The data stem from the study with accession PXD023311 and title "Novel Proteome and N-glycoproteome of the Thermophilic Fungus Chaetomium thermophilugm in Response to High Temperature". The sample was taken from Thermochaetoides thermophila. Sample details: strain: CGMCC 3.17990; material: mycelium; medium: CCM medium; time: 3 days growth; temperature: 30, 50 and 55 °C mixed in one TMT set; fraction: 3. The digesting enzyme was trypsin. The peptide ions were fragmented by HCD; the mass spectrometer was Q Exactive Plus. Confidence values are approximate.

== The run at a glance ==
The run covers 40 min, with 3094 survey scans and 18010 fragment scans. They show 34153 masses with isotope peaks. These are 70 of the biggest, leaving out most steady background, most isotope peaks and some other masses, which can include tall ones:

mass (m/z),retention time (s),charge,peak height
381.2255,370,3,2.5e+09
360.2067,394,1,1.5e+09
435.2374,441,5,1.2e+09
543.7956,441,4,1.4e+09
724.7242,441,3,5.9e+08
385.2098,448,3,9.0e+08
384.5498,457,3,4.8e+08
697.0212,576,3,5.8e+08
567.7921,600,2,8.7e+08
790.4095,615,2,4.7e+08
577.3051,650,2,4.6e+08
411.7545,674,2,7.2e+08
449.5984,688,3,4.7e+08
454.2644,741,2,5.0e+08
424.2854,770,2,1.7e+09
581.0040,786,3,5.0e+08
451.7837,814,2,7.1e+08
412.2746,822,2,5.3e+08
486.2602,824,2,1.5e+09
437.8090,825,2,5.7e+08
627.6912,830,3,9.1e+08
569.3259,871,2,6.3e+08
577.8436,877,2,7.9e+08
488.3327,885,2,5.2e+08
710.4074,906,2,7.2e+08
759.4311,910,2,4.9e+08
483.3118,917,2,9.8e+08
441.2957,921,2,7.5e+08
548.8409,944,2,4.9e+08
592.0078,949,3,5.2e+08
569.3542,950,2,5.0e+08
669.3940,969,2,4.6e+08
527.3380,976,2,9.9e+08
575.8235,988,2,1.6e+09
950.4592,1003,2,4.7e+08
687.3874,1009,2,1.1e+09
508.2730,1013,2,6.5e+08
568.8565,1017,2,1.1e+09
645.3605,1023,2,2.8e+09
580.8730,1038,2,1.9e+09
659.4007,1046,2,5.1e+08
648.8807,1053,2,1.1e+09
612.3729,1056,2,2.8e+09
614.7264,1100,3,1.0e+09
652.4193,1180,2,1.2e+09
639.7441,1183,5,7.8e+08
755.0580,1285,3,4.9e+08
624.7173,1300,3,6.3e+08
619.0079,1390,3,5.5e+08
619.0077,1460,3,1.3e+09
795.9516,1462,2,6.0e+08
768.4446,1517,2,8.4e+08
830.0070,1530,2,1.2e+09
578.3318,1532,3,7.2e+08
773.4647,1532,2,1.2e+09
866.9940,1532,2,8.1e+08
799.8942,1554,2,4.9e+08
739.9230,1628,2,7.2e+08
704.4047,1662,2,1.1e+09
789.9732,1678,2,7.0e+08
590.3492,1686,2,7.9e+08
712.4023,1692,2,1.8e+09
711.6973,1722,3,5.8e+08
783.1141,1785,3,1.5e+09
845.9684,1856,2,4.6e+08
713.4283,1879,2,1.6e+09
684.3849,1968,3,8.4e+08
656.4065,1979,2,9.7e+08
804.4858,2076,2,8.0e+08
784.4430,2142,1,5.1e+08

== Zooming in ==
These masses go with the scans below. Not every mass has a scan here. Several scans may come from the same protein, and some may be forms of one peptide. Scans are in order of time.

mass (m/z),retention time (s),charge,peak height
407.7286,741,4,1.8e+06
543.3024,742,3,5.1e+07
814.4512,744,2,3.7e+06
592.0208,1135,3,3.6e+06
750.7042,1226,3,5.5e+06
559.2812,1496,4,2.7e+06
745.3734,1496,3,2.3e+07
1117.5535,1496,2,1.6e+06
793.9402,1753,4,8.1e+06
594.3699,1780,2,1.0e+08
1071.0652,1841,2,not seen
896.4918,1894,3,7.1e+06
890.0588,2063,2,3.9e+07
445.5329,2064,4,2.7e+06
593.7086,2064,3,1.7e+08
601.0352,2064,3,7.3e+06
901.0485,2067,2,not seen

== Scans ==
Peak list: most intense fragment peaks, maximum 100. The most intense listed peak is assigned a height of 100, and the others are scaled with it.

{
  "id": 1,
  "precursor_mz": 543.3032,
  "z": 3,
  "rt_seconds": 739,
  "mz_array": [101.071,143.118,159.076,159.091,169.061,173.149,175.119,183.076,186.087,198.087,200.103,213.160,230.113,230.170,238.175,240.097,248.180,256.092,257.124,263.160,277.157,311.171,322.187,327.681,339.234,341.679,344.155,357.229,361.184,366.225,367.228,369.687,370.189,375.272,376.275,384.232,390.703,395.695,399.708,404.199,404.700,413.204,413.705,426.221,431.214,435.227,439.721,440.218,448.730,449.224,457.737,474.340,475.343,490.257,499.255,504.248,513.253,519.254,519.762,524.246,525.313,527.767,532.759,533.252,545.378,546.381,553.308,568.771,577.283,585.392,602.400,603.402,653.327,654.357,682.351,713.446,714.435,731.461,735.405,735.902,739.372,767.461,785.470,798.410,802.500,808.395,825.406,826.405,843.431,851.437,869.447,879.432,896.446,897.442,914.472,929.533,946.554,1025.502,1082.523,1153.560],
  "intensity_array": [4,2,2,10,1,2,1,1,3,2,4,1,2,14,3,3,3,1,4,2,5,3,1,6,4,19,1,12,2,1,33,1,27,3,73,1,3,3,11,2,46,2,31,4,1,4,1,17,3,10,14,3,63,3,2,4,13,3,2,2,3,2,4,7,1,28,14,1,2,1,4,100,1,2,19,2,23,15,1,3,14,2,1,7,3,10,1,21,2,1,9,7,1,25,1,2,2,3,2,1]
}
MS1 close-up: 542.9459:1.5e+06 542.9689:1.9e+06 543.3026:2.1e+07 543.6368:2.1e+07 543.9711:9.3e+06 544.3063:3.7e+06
First choice: [TMT6plex]-HWEGSAQGAVK[TMT6plex] (near certain)
Source protein: S-methyl-5'-thioadenosine phosphorylase (CTHT_0044080, G0S904, Chaetomium thermophilum)
Annotated peaks:
101.071  immonium Q
159.076  int(SA)
159.091  immonium W
186.087  int(QG)
200.103  int(AQ)
230.170  tag ion
238.175  y(2)^2+
257.124  int(AQG)
277.157  b(2)^2+
339.234  a(1)
341.679  b(3)^2+
344.155  int(GSAQ)
361.184  b(4)-H2O^2+
367.228  b(1)
370.189  b(4)^2+
376.275  y(1)
404.700  b(5)-H2O^2+
413.705  b(5)^2+
440.218  b(6)-H2O^2+
449.224  b(6)^2+
475.343  y(2)
504.248  b(7)-H2O^2+
513.253  b(7)^2+
525.313  a(2)
532.759  b(8)-H2O^2+
533.252  b(8)-NH3^2+
546.381  y(3)
553.308  b(2)
568.771  b(9)-NH3^2+
577.283  b(9)^2+
585.392  y(4)-H2O
603.402  y(4)
654.357  a(3)
682.351  b(3)
714.435  y(5)-NH3
731.461  y(5)
739.372  b(4)
785.470  y(6)-NH3
798.410  a(5)
802.500  y(6)
808.395  b(5)-H2O
826.405  b(5)
869.447  a(6)
879.432  b(6)-H2O
897.442  b(6)
929.533  y(8)-NH3
946.554  y(8)
1025.502  b(7)
1082.523  b(8)
1153.560  b(9)

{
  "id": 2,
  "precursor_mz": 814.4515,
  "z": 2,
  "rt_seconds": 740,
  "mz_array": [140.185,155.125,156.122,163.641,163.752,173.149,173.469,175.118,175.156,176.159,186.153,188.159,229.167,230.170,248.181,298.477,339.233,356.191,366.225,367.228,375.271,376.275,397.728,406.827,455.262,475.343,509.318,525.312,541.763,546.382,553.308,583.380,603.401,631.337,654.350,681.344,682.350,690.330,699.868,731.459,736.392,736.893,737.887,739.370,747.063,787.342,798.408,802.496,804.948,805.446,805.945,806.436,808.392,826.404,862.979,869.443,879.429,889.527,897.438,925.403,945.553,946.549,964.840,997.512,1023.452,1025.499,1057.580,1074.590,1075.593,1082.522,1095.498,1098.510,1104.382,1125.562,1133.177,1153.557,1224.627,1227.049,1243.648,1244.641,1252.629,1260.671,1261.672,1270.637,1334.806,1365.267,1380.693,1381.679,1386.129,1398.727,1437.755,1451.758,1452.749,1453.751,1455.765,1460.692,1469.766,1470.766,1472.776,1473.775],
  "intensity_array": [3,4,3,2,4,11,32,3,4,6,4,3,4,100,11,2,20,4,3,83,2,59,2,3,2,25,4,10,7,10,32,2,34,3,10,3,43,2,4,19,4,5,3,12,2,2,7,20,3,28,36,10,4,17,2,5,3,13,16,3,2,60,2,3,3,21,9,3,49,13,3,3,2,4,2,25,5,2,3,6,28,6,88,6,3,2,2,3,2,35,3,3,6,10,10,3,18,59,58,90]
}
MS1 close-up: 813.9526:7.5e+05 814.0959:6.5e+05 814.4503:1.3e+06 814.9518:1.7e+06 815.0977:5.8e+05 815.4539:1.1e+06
Same neutral mass as scan 1, in a different charge state and at about the same time. The peaks in common include scan 1's b(9), y(1), y(2), y(3), y(4), y(5), y(6) and y(8).
First choice: [TMT6plex]-HWEGSAQGAVK[TMT6plex] (near certain)
Source protein: S-methyl-5'-thioadenosine phosphorylase (CTHT_0044080, G0S904, Chaetomium thermophilum)
Annotated peaks:
230.170  tag ion
339.233  a(1)
356.191  int(QGAV)
367.228  b(1)
376.275  y(1)
475.343  y(2)
525.312  a(2)
541.763  b(8)^2+
546.382  y(3)
553.308  b(2)
603.401  y(4)
631.337  y(10)^2+
654.350  a(3)
682.350  b(3)
731.459  y(5)
739.370  b(4)
798.408  a(5)
802.496  y(6)
805.446  prec-H2O^2+
805.945  prec-H2O^2+ 13C
808.392  b(5)-H2O
826.404  b(5)
869.443  a(6)
879.429  b(6)-H2O
889.527  y(7)
897.438  b(6)
946.549  y(8)
1025.499  b(7)
1057.580  y(9)-H2O
1075.593  y(9)
1082.522  b(8)
1125.562  a(9)
1153.557  b(9)
1224.627  a(10)
1244.641  y(10)-NH3
1252.629  b(10)
1261.672  y(10)

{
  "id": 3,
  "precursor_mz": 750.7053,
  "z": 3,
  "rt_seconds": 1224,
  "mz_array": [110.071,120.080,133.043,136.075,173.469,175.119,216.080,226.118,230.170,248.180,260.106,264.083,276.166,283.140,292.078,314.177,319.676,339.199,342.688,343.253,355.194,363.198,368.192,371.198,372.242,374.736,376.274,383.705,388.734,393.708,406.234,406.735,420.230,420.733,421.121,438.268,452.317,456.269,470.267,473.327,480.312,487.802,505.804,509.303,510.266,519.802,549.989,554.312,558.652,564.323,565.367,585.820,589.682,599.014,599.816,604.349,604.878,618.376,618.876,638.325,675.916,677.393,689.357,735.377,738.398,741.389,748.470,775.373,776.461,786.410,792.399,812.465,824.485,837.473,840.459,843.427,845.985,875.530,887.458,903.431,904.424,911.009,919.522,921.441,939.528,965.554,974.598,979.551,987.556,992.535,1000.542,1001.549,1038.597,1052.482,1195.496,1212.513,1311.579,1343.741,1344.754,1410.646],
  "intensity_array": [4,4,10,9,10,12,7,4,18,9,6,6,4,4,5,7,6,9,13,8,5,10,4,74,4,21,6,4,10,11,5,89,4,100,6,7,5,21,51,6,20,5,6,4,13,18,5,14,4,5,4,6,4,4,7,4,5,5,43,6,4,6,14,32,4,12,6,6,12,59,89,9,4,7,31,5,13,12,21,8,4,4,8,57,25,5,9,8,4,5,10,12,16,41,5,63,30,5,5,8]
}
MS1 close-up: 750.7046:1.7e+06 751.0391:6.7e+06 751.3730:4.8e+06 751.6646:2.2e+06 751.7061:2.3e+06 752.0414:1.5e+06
First choice: [TMT6plex]-LHM[Oxidation]GGVVVC[Carbamidomethyl]MEGPQFSTR (near certain)
Source protein: S-methyl-5'-thioadenosine phosphorylase (CTHT_0044080, G0S904, Chaetomium thermophilum)
Annotated peaks:
110.071  immonium H
120.080  immonium F
133.043  immonium C(cam)
175.119  y(1)
226.118  int(PQ)
230.170  tag ion
260.106  int(VC[Carbamidomethyl])
264.083  int(C[Carbamidomethyl]M-CO)
276.166  y(2)
283.140  int(GPQ)
292.078  int(C[Carbamidomethyl]M)
314.177  b(3)^2+
342.688  b(4)^2+
343.253  b(1)
363.198  y(3)
368.192  y(6)^2+
371.198  b(5)^2+
420.733  b(6)^2+
421.121  int(C[Carbamidomethyl]ME)
452.317  a(2)
470.267  b(7)^2+
480.312  b(2)
510.266  y(4)
519.802  b(8)^2+
599.816  b(9)^2+
638.325  y(5)
677.393  b(5)-CH4SO
735.377  y(6)
741.389  b(5)
775.373  y(7)-NH3
776.461  b(6)-CH4SO
792.399  y(7)
812.465  a(6)
840.459  b(6)
875.530  b(7)-CH4SO
903.431  y(8)-H2O
921.441  y(8)
939.528  b(7)
974.598  b(8)-CH4SO
1038.597  b(8)
1052.482  y(9)
1212.513  y(10)
1311.579  y(11)
1410.646  y(12)

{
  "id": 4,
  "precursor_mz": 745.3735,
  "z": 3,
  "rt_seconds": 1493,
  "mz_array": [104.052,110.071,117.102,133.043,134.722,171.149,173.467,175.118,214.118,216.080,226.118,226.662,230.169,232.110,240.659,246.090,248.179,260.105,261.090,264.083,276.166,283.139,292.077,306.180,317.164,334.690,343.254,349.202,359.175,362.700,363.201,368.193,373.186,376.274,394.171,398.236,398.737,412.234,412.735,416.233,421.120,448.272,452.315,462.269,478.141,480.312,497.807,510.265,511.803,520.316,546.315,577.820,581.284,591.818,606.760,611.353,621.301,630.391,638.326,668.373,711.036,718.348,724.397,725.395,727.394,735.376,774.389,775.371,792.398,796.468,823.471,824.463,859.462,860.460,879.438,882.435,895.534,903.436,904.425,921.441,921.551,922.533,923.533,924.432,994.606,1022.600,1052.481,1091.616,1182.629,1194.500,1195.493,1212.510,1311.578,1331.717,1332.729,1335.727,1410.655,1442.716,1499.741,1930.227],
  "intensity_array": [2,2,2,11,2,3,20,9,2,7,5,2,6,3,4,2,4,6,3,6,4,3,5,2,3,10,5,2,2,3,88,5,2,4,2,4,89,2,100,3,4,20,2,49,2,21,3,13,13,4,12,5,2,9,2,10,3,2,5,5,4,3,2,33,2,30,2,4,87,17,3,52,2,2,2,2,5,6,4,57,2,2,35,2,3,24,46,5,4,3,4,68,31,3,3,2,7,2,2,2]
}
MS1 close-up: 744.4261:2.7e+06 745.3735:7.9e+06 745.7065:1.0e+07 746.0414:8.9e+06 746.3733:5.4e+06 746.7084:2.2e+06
Relative to scan 3, the neutral mass is about 16.00 Da lighter. The peaks in common include that scan's y(6), y(6)^2+, y(7), y(8), y(9), y(10), y(11) and y(12). Shifted by that mass, divided by the ion's charge: scan 3's b(3)^2+ to 306.180, b(4)^2+ to 334.690, b(5) to 725.395, b(6) to 824.463, b(6)^2+ to 412.735.
First choice: [TMT6plex]-LHMGGVVVC[Carbamidomethyl]MEGPQFSTR (near certain)
Source protein: S-methyl-5'-thioadenosine phosphorylase (CTHT_0044080, G0S904, Chaetomium thermophilum)
Annotated peaks:
104.052  immonium M
110.071  immonium H
133.043  immonium C(cam)
175.118  y(1)
214.118  int(GGV)
226.118  int(PQ)
230.169  tag ion
232.110  int(VC[Carbamidomethyl]-CO)
240.659  b(2)^2+
246.090  int(MGG)
260.105  int(VC[Carbamidomethyl])
261.090  int(ME)
264.083  int(C[Carbamidomethyl]M-CO)
276.166  y(2)
283.139  int(GPQ)
292.077  int(C[Carbamidomethyl]M)
306.180  b(3)^2+
334.690  b(4)^2+
343.254  b(1)
359.175  int(VVC[Carbamidomethyl])
363.201  y(3)
368.193  y(6)^2+
373.186  int(PQF)
412.735  b(6)^2+
421.120  int(C[Carbamidomethyl]ME)
452.315  a(2)
462.269  b(7)^2+
478.141  int(C[Carbamidomethyl]MEG)
480.312  b(2)
510.265  y(4)
511.803  b(8)^2+
591.818  b(9)^2+
606.760  y(10)^2+
611.353  b(3)
621.301  y(5)-NH3
638.326  y(5)
668.373  b(4)
718.348  y(6)-NH3
725.395  b(5)
735.376  y(6)
774.389  y(7)-H2O
775.371  y(7)-NH3
792.398  y(7)
796.468  a(6)
824.463  b(6)
895.534  a(7)
903.436  y(8)-H2O
921.441  y(8)
923.533  b(7)
994.606  a(8)
1022.600  b(8)
1052.481  y(9)
1182.629  b(9)
1194.500  y(10)-H2O
1195.493  y(10)-NH3
1212.510  y(10)
1311.578  y(11)
1410.655  y(12)
1442.716  b(11)
1499.741  b(12)

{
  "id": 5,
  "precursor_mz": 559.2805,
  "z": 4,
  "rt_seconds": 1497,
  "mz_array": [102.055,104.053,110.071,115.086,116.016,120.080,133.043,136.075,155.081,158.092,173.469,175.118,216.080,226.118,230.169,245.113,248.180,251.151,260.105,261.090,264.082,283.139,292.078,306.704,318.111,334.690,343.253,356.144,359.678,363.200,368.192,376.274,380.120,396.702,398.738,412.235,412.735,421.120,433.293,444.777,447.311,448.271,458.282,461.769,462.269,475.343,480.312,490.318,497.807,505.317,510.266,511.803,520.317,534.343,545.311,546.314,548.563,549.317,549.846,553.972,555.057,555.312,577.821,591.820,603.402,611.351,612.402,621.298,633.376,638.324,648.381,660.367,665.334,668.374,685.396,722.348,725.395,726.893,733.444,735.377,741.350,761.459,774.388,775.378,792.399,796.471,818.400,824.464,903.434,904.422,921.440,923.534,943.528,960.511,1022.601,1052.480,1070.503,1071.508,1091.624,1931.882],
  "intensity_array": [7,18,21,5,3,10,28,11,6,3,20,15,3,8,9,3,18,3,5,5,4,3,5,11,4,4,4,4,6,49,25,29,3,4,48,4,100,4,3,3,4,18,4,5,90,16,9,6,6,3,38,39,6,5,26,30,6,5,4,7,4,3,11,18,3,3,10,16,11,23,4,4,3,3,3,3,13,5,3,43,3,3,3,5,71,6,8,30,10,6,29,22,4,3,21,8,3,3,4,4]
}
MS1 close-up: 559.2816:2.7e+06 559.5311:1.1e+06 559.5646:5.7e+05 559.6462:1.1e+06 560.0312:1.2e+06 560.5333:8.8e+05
Same neutral mass as scan 4, at another charge and at about the same time. Recurring here: scan 4's y(3), y(4), y(5), y(6), y(6)^2+, y(7), y(8) and y(9).
First choice: [TMT6plex]-LHMGGVVVC[Carbamidomethyl]MEGPQFSTR (near certain)
Source protein: S-methyl-5'-thioadenosine phosphorylase (CTHT_0044080, G0S904, Chaetomium thermophilum)
Annotated peaks:
102.055  immonium E
104.053  immonium M
110.071  immonium H
120.080  immonium F
133.043  immonium C(cam)
155.081  int(GP)
158.092  y(1)-NH3
175.118  y(1)
226.118  int(PQ)
230.169  tag ion
260.105  int(VC[Carbamidomethyl])
261.090  int(ME)
264.082  int(C[Carbamidomethyl]M-CO)
283.139  int(GPQ)
292.078  int(C[Carbamidomethyl]M)
318.111  int(MEG)
334.690  b(4)^2+
343.253  b(1)
359.678  y(6)-NH3^2+
363.200  y(3)
368.192  y(6)^2+
396.702  y(7)^2+
412.735  b(6)^2+
421.120  int(C[Carbamidomethyl]ME)
462.269  b(7)^2+
480.312  b(2)
510.266  y(4)
511.803  b(8)^2+
591.820  b(9)^2+
611.351  b(3)
621.298  y(5)-NH3
638.324  y(5)
668.374  b(4)
725.395  b(5)
735.377  y(6)
774.388  y(7)-H2O
775.378  y(7)-NH3
792.399  y(7)
796.471  a(6)
824.464  b(6)
903.434  y(8)-H2O
904.422  y(8)-NH3
921.440  y(8)
923.534  b(7)
1022.601  b(8)
1052.480  y(9)

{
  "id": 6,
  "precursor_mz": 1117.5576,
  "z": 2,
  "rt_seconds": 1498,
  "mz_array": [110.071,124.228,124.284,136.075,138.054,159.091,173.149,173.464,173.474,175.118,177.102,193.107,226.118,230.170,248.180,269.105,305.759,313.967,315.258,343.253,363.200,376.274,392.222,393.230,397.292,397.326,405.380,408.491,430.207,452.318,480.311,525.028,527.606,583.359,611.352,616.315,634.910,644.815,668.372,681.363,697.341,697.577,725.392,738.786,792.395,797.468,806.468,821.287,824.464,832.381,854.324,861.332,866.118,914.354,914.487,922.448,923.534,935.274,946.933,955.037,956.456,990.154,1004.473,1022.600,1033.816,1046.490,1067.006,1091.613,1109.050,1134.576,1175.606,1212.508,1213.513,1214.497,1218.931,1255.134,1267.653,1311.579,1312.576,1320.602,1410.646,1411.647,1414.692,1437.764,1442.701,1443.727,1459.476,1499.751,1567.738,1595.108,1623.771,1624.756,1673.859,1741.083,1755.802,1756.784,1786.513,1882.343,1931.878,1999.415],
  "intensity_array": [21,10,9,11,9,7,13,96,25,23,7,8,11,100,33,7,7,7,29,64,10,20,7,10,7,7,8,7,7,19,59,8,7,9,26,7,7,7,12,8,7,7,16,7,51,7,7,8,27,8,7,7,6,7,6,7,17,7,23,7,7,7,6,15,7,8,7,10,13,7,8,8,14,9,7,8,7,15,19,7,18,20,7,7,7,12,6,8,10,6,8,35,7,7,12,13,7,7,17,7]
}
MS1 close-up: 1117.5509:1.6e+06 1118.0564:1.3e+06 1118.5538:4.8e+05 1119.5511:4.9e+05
The same neutral mass as scan 4, in a different charge state and at about the same time. The peaks in common include scan 4's b(8), b(11), y(1), y(3), y(7), y(10), y(11) and y(12).
First choice: [TMT6plex]-LHMGGVVVC[Carbamidomethyl]MEGPQFSTR (near certain)
Source protein: S-methyl-5'-thioadenosine phosphorylase (CTHT_0044080, G0S904, Chaetomium thermophilum)
Annotated peaks:
110.071  immonium H
175.118  y(1)
230.170  tag ion
315.258  a(1)
343.253  b(1)
363.200  y(3)
430.207  int(GPQF)
452.318  a(2)
480.311  b(2)
583.359  a(3)
611.352  b(3)
668.372  b(4)
725.392  b(5)
792.395  y(7)
824.464  b(6)
923.534  b(7)
1022.600  b(8)
1109.050  prec-NH3^2+
1212.508  y(10)
1311.579  y(11)
1312.576  y(11) 13C
1410.646  y(12)
1411.647  y(12) 13C
1442.701  b(11)
1623.771  y(15)

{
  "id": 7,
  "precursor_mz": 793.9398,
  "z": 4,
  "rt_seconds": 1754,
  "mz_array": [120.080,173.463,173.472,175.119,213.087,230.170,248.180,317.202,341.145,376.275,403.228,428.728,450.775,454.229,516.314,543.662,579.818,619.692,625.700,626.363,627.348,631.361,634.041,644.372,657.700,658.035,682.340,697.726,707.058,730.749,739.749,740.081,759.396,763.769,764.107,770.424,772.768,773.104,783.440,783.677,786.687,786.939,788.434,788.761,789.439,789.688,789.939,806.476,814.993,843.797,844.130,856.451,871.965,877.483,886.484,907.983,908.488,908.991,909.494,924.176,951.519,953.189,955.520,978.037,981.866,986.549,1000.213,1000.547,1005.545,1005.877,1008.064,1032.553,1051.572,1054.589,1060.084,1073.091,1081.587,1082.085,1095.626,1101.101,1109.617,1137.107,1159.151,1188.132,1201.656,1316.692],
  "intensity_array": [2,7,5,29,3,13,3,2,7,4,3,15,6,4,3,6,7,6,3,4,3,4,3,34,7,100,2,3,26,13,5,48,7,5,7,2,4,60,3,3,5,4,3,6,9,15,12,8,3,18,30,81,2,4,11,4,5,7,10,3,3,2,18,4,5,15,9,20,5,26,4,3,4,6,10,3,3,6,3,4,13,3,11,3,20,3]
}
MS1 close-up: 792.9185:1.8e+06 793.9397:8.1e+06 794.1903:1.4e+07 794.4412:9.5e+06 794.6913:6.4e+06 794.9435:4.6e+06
First choice: [TMT6plex]-SAVGSLREEIK[TMT6plex]PMDFVVPDQIIDR (near certain)
Source protein: S-methyl-5'-thioadenosine phosphorylase (CTHT_0044080, G0S904, Chaetomium thermophilum)
Annotated peaks:
120.080  immonium F
175.119  y(1)
213.087  int(PD)
230.170  tag ion
317.202  b(1)
341.145  int(PDQ)
403.228  y(3)
428.728  y(7)^2+
450.775  b(7)^2+
454.229  int(PDQI)
516.314  y(4)
543.662  b(11)^3+
579.818  b(9)^2+
619.692  b(13)^3+
626.363  y(5)-H2O
627.348  y(5)-NH3
631.361  b(5)
644.372  y(5)
658.035  b(14)^3+
682.340  int(PDQIID)
707.058  b(15)^3+
740.081  b(16)^3+
759.396  y(6)
773.104  b(17)^3+
789.439  prec-H2O^4+
789.688  prec-NH3^4+
789.939  prec-NH3^4+ 13C
806.476  b(11)-NH3^2+
814.993  b(11)^2+
843.797  b(19)^3+
844.130  b(19)^3+ 13C
856.451  y(7)
886.484  b(20)^3+
924.176  b(21)^3+
951.519  y(14)^2+
955.520  y(8)
978.037  b(14)-NH3^2+
986.549  b(14)^2+
1000.213  b(23)^3+
1000.547  b(23)^3+ 13C
1008.064  y(15)^2+
1051.572  b(15)-NH3^2+
1054.589  y(9)
1060.084  b(15)^2+
1101.101  b(16)-NH3^2+
1109.617  b(16)^2+
1137.107  y(17)^2+
1159.151  b(17)^2+
1201.656  y(10)
1316.692  y(11)

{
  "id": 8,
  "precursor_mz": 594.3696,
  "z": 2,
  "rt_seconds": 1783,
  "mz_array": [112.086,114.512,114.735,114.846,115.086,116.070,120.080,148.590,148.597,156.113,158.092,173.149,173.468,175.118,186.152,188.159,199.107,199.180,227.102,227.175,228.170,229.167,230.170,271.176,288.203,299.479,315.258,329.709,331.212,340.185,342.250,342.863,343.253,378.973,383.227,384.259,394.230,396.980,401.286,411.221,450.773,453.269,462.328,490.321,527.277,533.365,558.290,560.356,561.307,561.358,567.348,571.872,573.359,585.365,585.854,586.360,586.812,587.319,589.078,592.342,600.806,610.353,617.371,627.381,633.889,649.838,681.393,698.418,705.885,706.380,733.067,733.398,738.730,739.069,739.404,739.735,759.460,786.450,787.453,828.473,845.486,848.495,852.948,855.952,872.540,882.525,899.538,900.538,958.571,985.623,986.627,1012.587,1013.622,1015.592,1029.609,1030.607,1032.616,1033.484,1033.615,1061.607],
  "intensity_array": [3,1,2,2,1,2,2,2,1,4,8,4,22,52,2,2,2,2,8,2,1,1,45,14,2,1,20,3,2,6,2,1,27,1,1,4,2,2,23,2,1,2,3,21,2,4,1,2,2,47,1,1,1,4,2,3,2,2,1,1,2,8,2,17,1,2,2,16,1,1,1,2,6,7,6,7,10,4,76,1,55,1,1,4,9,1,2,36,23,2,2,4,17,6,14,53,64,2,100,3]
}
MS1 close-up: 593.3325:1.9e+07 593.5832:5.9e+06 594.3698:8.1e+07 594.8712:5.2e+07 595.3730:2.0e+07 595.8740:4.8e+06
First choice: [TMT6plex]-LFAPEILR (near certain)
Source protein: 40S ribosomal protein S16-like protein (CTHT_0054540, G0SBR7, Chaetomium thermophilum)
Annotated peaks:
112.086  immonium R-NH3
120.080  immonium F
158.092  y(1)-NH3
175.118  y(1)
199.107  int(PE-CO)
199.180  int(IL-CO)
227.102  int(PE)
227.175  int(IL)
230.170  tag ion
271.176  y(2)-NH3
288.203  y(2)
315.258  a(1)
340.185  int(PEI)
343.253  b(1)
384.259  y(3)-NH3
401.286  y(3)
411.221  int(APEI)
453.269  int(PEIL)
462.328  a(2)
490.321  b(2)
533.365  a(3)
561.358  b(3)
585.365  prec-H2O^2+
585.854  prec-NH3^2+
610.353  y(5)-NH3
627.381  y(5)
681.393  y(6)-NH3
698.418  y(6)
759.460  a(5)
787.453  b(5)
845.486  y(7)
872.540  a(6)
882.525  b(6)-H2O
900.538  b(6)
985.623  a(7)
986.627  a(7) 13C
1013.622  b(7)

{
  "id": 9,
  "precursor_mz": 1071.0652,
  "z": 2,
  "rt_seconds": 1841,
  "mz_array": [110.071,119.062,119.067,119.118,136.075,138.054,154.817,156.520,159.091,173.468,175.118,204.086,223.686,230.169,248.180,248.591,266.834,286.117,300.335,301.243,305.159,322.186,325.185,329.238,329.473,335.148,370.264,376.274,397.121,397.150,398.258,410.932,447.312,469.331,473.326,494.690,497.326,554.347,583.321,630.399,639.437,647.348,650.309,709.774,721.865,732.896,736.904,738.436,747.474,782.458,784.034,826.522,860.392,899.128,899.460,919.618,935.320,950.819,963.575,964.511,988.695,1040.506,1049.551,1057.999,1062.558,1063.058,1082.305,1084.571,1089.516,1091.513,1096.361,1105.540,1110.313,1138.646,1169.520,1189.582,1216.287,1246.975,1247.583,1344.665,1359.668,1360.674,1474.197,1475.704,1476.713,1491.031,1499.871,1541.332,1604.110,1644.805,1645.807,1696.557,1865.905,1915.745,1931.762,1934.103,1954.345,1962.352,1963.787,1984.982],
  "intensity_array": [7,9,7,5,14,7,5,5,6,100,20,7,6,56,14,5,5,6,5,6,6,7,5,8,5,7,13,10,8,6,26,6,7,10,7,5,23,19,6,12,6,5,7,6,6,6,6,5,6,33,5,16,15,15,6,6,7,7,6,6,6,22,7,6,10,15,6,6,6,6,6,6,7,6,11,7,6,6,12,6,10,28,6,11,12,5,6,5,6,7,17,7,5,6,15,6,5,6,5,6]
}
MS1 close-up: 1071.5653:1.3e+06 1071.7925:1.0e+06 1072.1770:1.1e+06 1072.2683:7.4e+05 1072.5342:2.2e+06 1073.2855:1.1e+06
First choice: no confident match

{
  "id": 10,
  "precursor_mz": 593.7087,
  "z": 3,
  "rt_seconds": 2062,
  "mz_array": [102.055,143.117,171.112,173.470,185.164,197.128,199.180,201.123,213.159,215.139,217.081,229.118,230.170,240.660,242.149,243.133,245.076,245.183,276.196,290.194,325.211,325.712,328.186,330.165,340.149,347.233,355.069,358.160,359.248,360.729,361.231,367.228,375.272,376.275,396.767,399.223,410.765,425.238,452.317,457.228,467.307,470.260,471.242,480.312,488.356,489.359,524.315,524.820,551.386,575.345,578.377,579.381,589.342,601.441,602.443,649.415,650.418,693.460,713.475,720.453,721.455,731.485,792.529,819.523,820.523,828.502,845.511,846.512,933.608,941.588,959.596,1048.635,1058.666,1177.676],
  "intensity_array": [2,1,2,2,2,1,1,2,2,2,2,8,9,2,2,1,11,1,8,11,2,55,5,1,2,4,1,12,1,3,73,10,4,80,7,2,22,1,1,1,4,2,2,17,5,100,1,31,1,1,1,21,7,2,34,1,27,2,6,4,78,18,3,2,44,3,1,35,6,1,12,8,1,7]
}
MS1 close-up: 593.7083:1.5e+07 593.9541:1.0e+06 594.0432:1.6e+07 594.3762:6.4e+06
First choice: [TMT6plex]-HLVAAVLDELLK[TMT6plex] (near certain)
Source protein: S-methyl-5'-thioadenosine phosphorylase (CTHT_0044080, G0S904, Chaetomium thermophilum)
Annotated peaks:
102.055  immonium E
143.117  int(VA-CO)
171.112  int(VA)
185.164  int(LV-CO)
201.123  int(LD-CO)
213.159  int(LV)
215.139  int(EL-CO)
217.081  int(DE-CO)
229.118  int(LD)
230.170  tag ion
240.660  b(2)^2+
242.149  int(VAA)
243.133  int(EL)
245.076  int(DE)
245.183  y(2)^2+
290.194  b(3)^2+
325.712  b(4)^2+
328.186  int(VLD)
340.149  int(LDE-H2O)
358.160  int(LDE)
359.248  y(1)-NH3
361.231  b(5)^2+
367.228  b(1)
376.275  y(1)
399.223  int(AVLD)
410.765  b(6)^2+
452.317  a(2)
457.228  int(VLDE)
467.307  b(7)^2+
471.242  int(LDEL)
480.312  b(2)
489.359  y(2)
524.820  b(8)^2+
551.386  a(3)
579.381  b(3)
589.342  b(9)^2+
602.443  y(3)
650.418  b(4)
693.460  a(5)
713.475  y(4)-H2O
721.455  b(5)
731.485  y(4)
792.529  a(6)
820.523  b(6)
828.502  y(5)-H2O
846.512  y(5)
933.608  b(7)
941.588  y(6)-H2O
959.596  y(6)
1048.635  b(8)
1058.666  y(7)
1177.676  b(9)

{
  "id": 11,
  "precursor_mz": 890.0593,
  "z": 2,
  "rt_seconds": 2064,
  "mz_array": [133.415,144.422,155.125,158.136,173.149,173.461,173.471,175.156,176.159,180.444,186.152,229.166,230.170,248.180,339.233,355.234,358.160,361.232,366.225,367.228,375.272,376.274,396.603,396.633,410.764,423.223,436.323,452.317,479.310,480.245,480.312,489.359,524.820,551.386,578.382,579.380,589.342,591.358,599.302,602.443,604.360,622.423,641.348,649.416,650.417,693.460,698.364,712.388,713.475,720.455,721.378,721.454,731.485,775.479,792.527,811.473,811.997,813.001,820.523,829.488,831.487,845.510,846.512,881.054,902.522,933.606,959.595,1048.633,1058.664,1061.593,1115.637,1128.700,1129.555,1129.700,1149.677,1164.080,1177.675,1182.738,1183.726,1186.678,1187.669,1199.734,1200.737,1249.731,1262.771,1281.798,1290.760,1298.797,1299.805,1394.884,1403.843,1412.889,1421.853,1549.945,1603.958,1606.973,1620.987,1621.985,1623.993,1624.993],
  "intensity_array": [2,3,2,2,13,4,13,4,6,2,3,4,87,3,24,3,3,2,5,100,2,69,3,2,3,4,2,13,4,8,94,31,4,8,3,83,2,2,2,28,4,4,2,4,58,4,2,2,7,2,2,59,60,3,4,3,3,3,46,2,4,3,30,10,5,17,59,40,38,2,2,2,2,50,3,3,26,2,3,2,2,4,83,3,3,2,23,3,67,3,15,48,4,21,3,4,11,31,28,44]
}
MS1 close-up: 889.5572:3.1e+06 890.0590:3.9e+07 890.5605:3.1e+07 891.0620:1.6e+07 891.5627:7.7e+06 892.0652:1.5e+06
The same neutral mass as scan 10, at another charge and at about the same time. Shared peaks include scan 10's b(9)^2+, y(1), y(2), y(3), y(4), y(5), y(6) and y(7).
First choice: [TMT6plex]-HLVAAVLDELLK[TMT6plex] (near certain)
Source protein: S-methyl-5'-thioadenosine phosphorylase (CTHT_0044080, G0S904, Chaetomium thermophilum)
Annotated peaks:
230.170  tag ion
339.233  a(1)
355.234  int(LVAA)
358.160  int(LDE)
367.228  b(1)
376.274  y(1)
410.764  b(6)^2+
452.317  a(2)
480.312  b(2)
489.359  y(2)
524.820  b(8)^2+
551.386  a(3)
579.380  b(3)
589.342  b(9)^2+
602.443  y(3)
622.423  a(4)
650.417  b(4)
693.460  a(5)
713.475  y(4)-H2O
721.454  b(5)
731.485  y(4)
792.527  a(6)
820.523  b(6)
829.488  y(5)-NH3
846.512  y(5)
881.054  prec-H2O^2+
933.606  b(7)
959.595  y(6)
1048.633  b(8)
1058.664  y(7)
1129.700  y(8)
1149.677  a(9)
1177.675  b(9)
1182.738  y(9)-H2O
1200.737  y(9)
1262.771  a(10)
1281.798  y(10)-H2O
1290.760  b(10)
1299.805  y(10)
1394.884  y(11)-H2O
1403.843  b(11)
1412.889  y(11)

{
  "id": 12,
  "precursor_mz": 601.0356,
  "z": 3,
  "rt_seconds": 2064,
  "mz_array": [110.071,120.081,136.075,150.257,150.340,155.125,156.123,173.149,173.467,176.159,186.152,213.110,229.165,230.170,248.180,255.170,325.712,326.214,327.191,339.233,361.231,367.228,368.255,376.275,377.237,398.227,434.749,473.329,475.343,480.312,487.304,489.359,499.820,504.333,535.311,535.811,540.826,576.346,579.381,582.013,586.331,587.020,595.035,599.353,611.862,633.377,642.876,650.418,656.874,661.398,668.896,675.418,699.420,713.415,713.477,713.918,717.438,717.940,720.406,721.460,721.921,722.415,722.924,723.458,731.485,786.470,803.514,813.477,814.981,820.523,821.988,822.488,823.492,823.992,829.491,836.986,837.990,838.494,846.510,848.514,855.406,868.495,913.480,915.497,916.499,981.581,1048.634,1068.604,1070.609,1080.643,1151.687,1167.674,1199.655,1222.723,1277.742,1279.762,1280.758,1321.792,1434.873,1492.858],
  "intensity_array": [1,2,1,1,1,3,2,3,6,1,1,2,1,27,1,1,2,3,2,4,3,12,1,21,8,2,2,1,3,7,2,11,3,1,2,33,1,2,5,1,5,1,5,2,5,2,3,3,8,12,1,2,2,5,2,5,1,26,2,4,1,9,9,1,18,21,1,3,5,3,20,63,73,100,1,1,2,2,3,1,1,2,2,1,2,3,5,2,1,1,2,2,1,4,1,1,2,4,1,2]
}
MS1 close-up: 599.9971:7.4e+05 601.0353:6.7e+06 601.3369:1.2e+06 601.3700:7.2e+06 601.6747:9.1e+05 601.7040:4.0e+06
Compared with scan 10, this peptide measures about 21.98 Da heavier. Shared peaks include scan 10's b(4), b(4)^2+, b(5), b(5)^2+, b(6), y(1), y(2) and y(4). Shifted by that mass, divided by the ion's charge: that scan's b(8) to 1070.609, b(8)^2+ to 535.811, b(9) to 1199.655, y(5) to 868.495, y(6) to 981.581.
First choice: [TMT6plex]-HLVAAVLDELLK[TMT6plex] plus a sodium ion in place of a proton (+21.982 Da), site not determined (very likely)
Source protein: S-methyl-5'-thioadenosine phosphorylase (CTHT_0044080, G0S904, Chaetomium thermophilum)
Annotated peaks:
110.071  immonium H
230.170  tag ion
325.712  b(4)^2+
339.233  a(1)
361.231  b(5)^2+
367.228  b(1)
376.275  y(1)
434.749  y(5)^2+
480.312  b(2)
489.359  y(2)
535.811  b(8)^2+
540.826  y(7)^2+
576.346  y(8)^2+
579.381  b(3)
595.035  prec-H2O^3+
611.862  y(9)^2+
650.418  b(4)
656.874  b(10)^2+
661.398  y(10)^2+
713.415  b(11)^2+
713.477  y(4)-H2O
713.918  b(11)^2+ 13C
717.940  y(11)^2+
721.460  b(5)
731.485  y(4)
820.523  b(6)
868.495  y(5)
981.581  y(6)
1070.609  b(8)
1080.643  y(7)
1151.687  y(8)
1199.655  b(9)
1222.723  y(9)
1321.792  y(10)
1434.873  y(11)

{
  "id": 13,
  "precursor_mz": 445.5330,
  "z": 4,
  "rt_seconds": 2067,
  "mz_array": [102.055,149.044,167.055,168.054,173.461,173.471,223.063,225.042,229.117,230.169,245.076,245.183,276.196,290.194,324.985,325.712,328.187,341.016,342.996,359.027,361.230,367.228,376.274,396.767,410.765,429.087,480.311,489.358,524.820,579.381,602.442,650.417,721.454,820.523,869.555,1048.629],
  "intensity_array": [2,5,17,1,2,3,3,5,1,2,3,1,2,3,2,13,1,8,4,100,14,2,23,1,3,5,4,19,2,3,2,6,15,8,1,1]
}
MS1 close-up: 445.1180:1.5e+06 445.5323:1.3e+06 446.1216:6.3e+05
The same neutral mass as scan 11, in a different charge state and at about the same time. Shared peaks include that scan's b(5), b(6), b(6)^2+, b(8), b(8)^2+, y(1), y(2) and y(3).
First choice: [TMT6plex]-HLVAAVLDELLK[TMT6plex] (near certain)
Source protein: S-methyl-5'-thioadenosine phosphorylase (CTHT_0044080, G0S904, Chaetomium thermophilum)
Annotated peaks:
102.055  immonium E
229.117  int(LD)
230.169  tag ion
245.076  int(DE)
245.183  y(2)^2+
290.194  b(3)^2+
325.712  b(4)^2+
328.187  int(VLD)
361.230  b(5)^2+
367.228  b(1)
376.274  y(1)
410.765  b(6)^2+
480.311  b(2)
489.358  y(2)
524.820  b(8)^2+
579.381  b(3)
602.442  y(3)
650.417  b(4)
721.454  b(5)
820.523  b(6)
1048.629  b(8)

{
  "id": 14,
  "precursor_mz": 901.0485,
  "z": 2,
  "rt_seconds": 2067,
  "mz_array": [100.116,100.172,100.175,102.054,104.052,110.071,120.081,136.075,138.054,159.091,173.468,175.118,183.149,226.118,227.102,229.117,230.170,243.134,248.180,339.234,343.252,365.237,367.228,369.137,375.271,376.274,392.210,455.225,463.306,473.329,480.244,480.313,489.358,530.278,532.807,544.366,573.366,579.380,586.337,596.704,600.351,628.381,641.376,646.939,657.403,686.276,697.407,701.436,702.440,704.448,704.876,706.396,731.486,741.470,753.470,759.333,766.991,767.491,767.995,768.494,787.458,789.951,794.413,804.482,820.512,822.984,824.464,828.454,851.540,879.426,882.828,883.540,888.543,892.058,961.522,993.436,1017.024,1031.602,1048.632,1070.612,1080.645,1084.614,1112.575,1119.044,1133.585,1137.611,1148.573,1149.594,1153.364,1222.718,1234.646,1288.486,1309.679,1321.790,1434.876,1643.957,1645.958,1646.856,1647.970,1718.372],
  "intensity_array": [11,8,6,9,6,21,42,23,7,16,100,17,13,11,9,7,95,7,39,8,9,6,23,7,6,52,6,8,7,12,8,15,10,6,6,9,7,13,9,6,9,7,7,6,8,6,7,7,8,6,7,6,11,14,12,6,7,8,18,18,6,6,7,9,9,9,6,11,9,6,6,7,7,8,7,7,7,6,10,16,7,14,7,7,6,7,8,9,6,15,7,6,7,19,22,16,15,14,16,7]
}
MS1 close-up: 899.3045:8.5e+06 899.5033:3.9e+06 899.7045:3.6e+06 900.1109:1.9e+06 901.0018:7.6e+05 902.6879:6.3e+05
The same neutral mass as scan 12, in a different charge state and at about the same time. Recurring here: that scan's b(8), y(1), y(2), y(4), y(7), y(9), y(10) and y(11).
First choice: [TMT6plex]-HLVAAVLDELLK[TMT6plex], carrying a sodium ion in place of a proton (+21.982 Da) at an undetermined site (very likely)
Source protein: S-methyl-5'-thioadenosine phosphorylase (CTHT_0044080, G0S904, Chaetomium thermophilum)
Annotated peaks:
102.054  immonium E
110.071  immonium H
230.170  tag ion
339.234  a(1)
367.228  b(1)
376.274  y(1)
480.313  b(2)
489.358  y(2)
579.380  b(3)
731.486  y(4)
1070.612  b(8)
1080.645  y(7)
1222.718  y(9)
1321.790  y(10)
1434.876  y(11)

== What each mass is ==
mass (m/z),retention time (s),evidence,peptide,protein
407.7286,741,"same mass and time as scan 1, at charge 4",[TMT6plex]-HWEGSAQGAVK[TMT6plex],S-methyl-5'-thioadenosine phosphorylase (G0S904)
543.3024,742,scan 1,[TMT6plex]-HWEGSAQGAVK[TMT6plex],S-methyl-5'-thioadenosine phosphorylase (G0S904)
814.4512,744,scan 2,[TMT6plex]-HWEGSAQGAVK[TMT6plex],S-methyl-5'-thioadenosine phosphorylase (G0S904)
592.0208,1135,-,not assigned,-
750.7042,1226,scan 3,[TMT6plex]-LHM[Oxidation]GGVVVC[Carbamidomethyl]MEGPQFSTR,S-methyl-5'-thioadenosine phosphorylase (G0S904)
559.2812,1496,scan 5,[TMT6plex]-LHMGGVVVC[Carbamidomethyl]MEGPQFSTR,S-methyl-5'-thioadenosine phosphorylase (G0S904)
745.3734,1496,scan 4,[TMT6plex]-LHMGGVVVC[Carbamidomethyl]MEGPQFSTR,S-methyl-5'-thioadenosine phosphorylase (G0S904)
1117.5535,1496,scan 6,[TMT6plex]-LHMGGVVVC[Carbamidomethyl]MEGPQFSTR,S-methyl-5'-thioadenosine phosphorylase (G0S904)
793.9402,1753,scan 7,[TMT6plex]-SAVGSLREEIK[TMT6plex]PMDFVVPDQIIDR,S-methyl-5'-thioadenosine phosphorylase (G0S904)
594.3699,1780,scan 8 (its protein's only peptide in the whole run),[TMT6plex]-LFAPEILR,40S ribosomal protein S16-like protein (G0SBR7) (rests on one peptide)
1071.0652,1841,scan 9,not assigned,-
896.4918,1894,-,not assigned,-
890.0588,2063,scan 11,[TMT6plex]-HLVAAVLDELLK[TMT6plex],S-methyl-5'-thioadenosine phosphorylase (G0S904)
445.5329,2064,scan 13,[TMT6plex]-HLVAAVLDELLK[TMT6plex],S-methyl-5'-thioadenosine phosphorylase (G0S904)
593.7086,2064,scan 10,[TMT6plex]-HLVAAVLDELLK[TMT6plex],S-methyl-5'-thioadenosine phosphorylase (G0S904)
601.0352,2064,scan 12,"[TMT6plex]-HLVAAVLDELLK[TMT6plex] plus a sodium ion in place of a proton (+21.982 Da), site not determined",S-methyl-5'-thioadenosine phosphorylase (G0S904)
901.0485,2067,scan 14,[TMT6plex]-HLVAAVLDELLK[TMT6plex] + a sodium ion in place of a proton (+21.982 Da) (site open),S-methyl-5'-thioadenosine phosphorylase (G0S904)

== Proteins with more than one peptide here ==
- Scans 1, 2, 3, 4, 5, 6, 7, 10, 11, 12, 13 and 14: 4 peptides of S-methyl-5'-thioadenosine phosphorylase (CTHT_0044080, G0S904, Chaetomium thermophilum). These scans cover residues 96-119, 165-182, 250-261 and 272-282 of its 308 residues.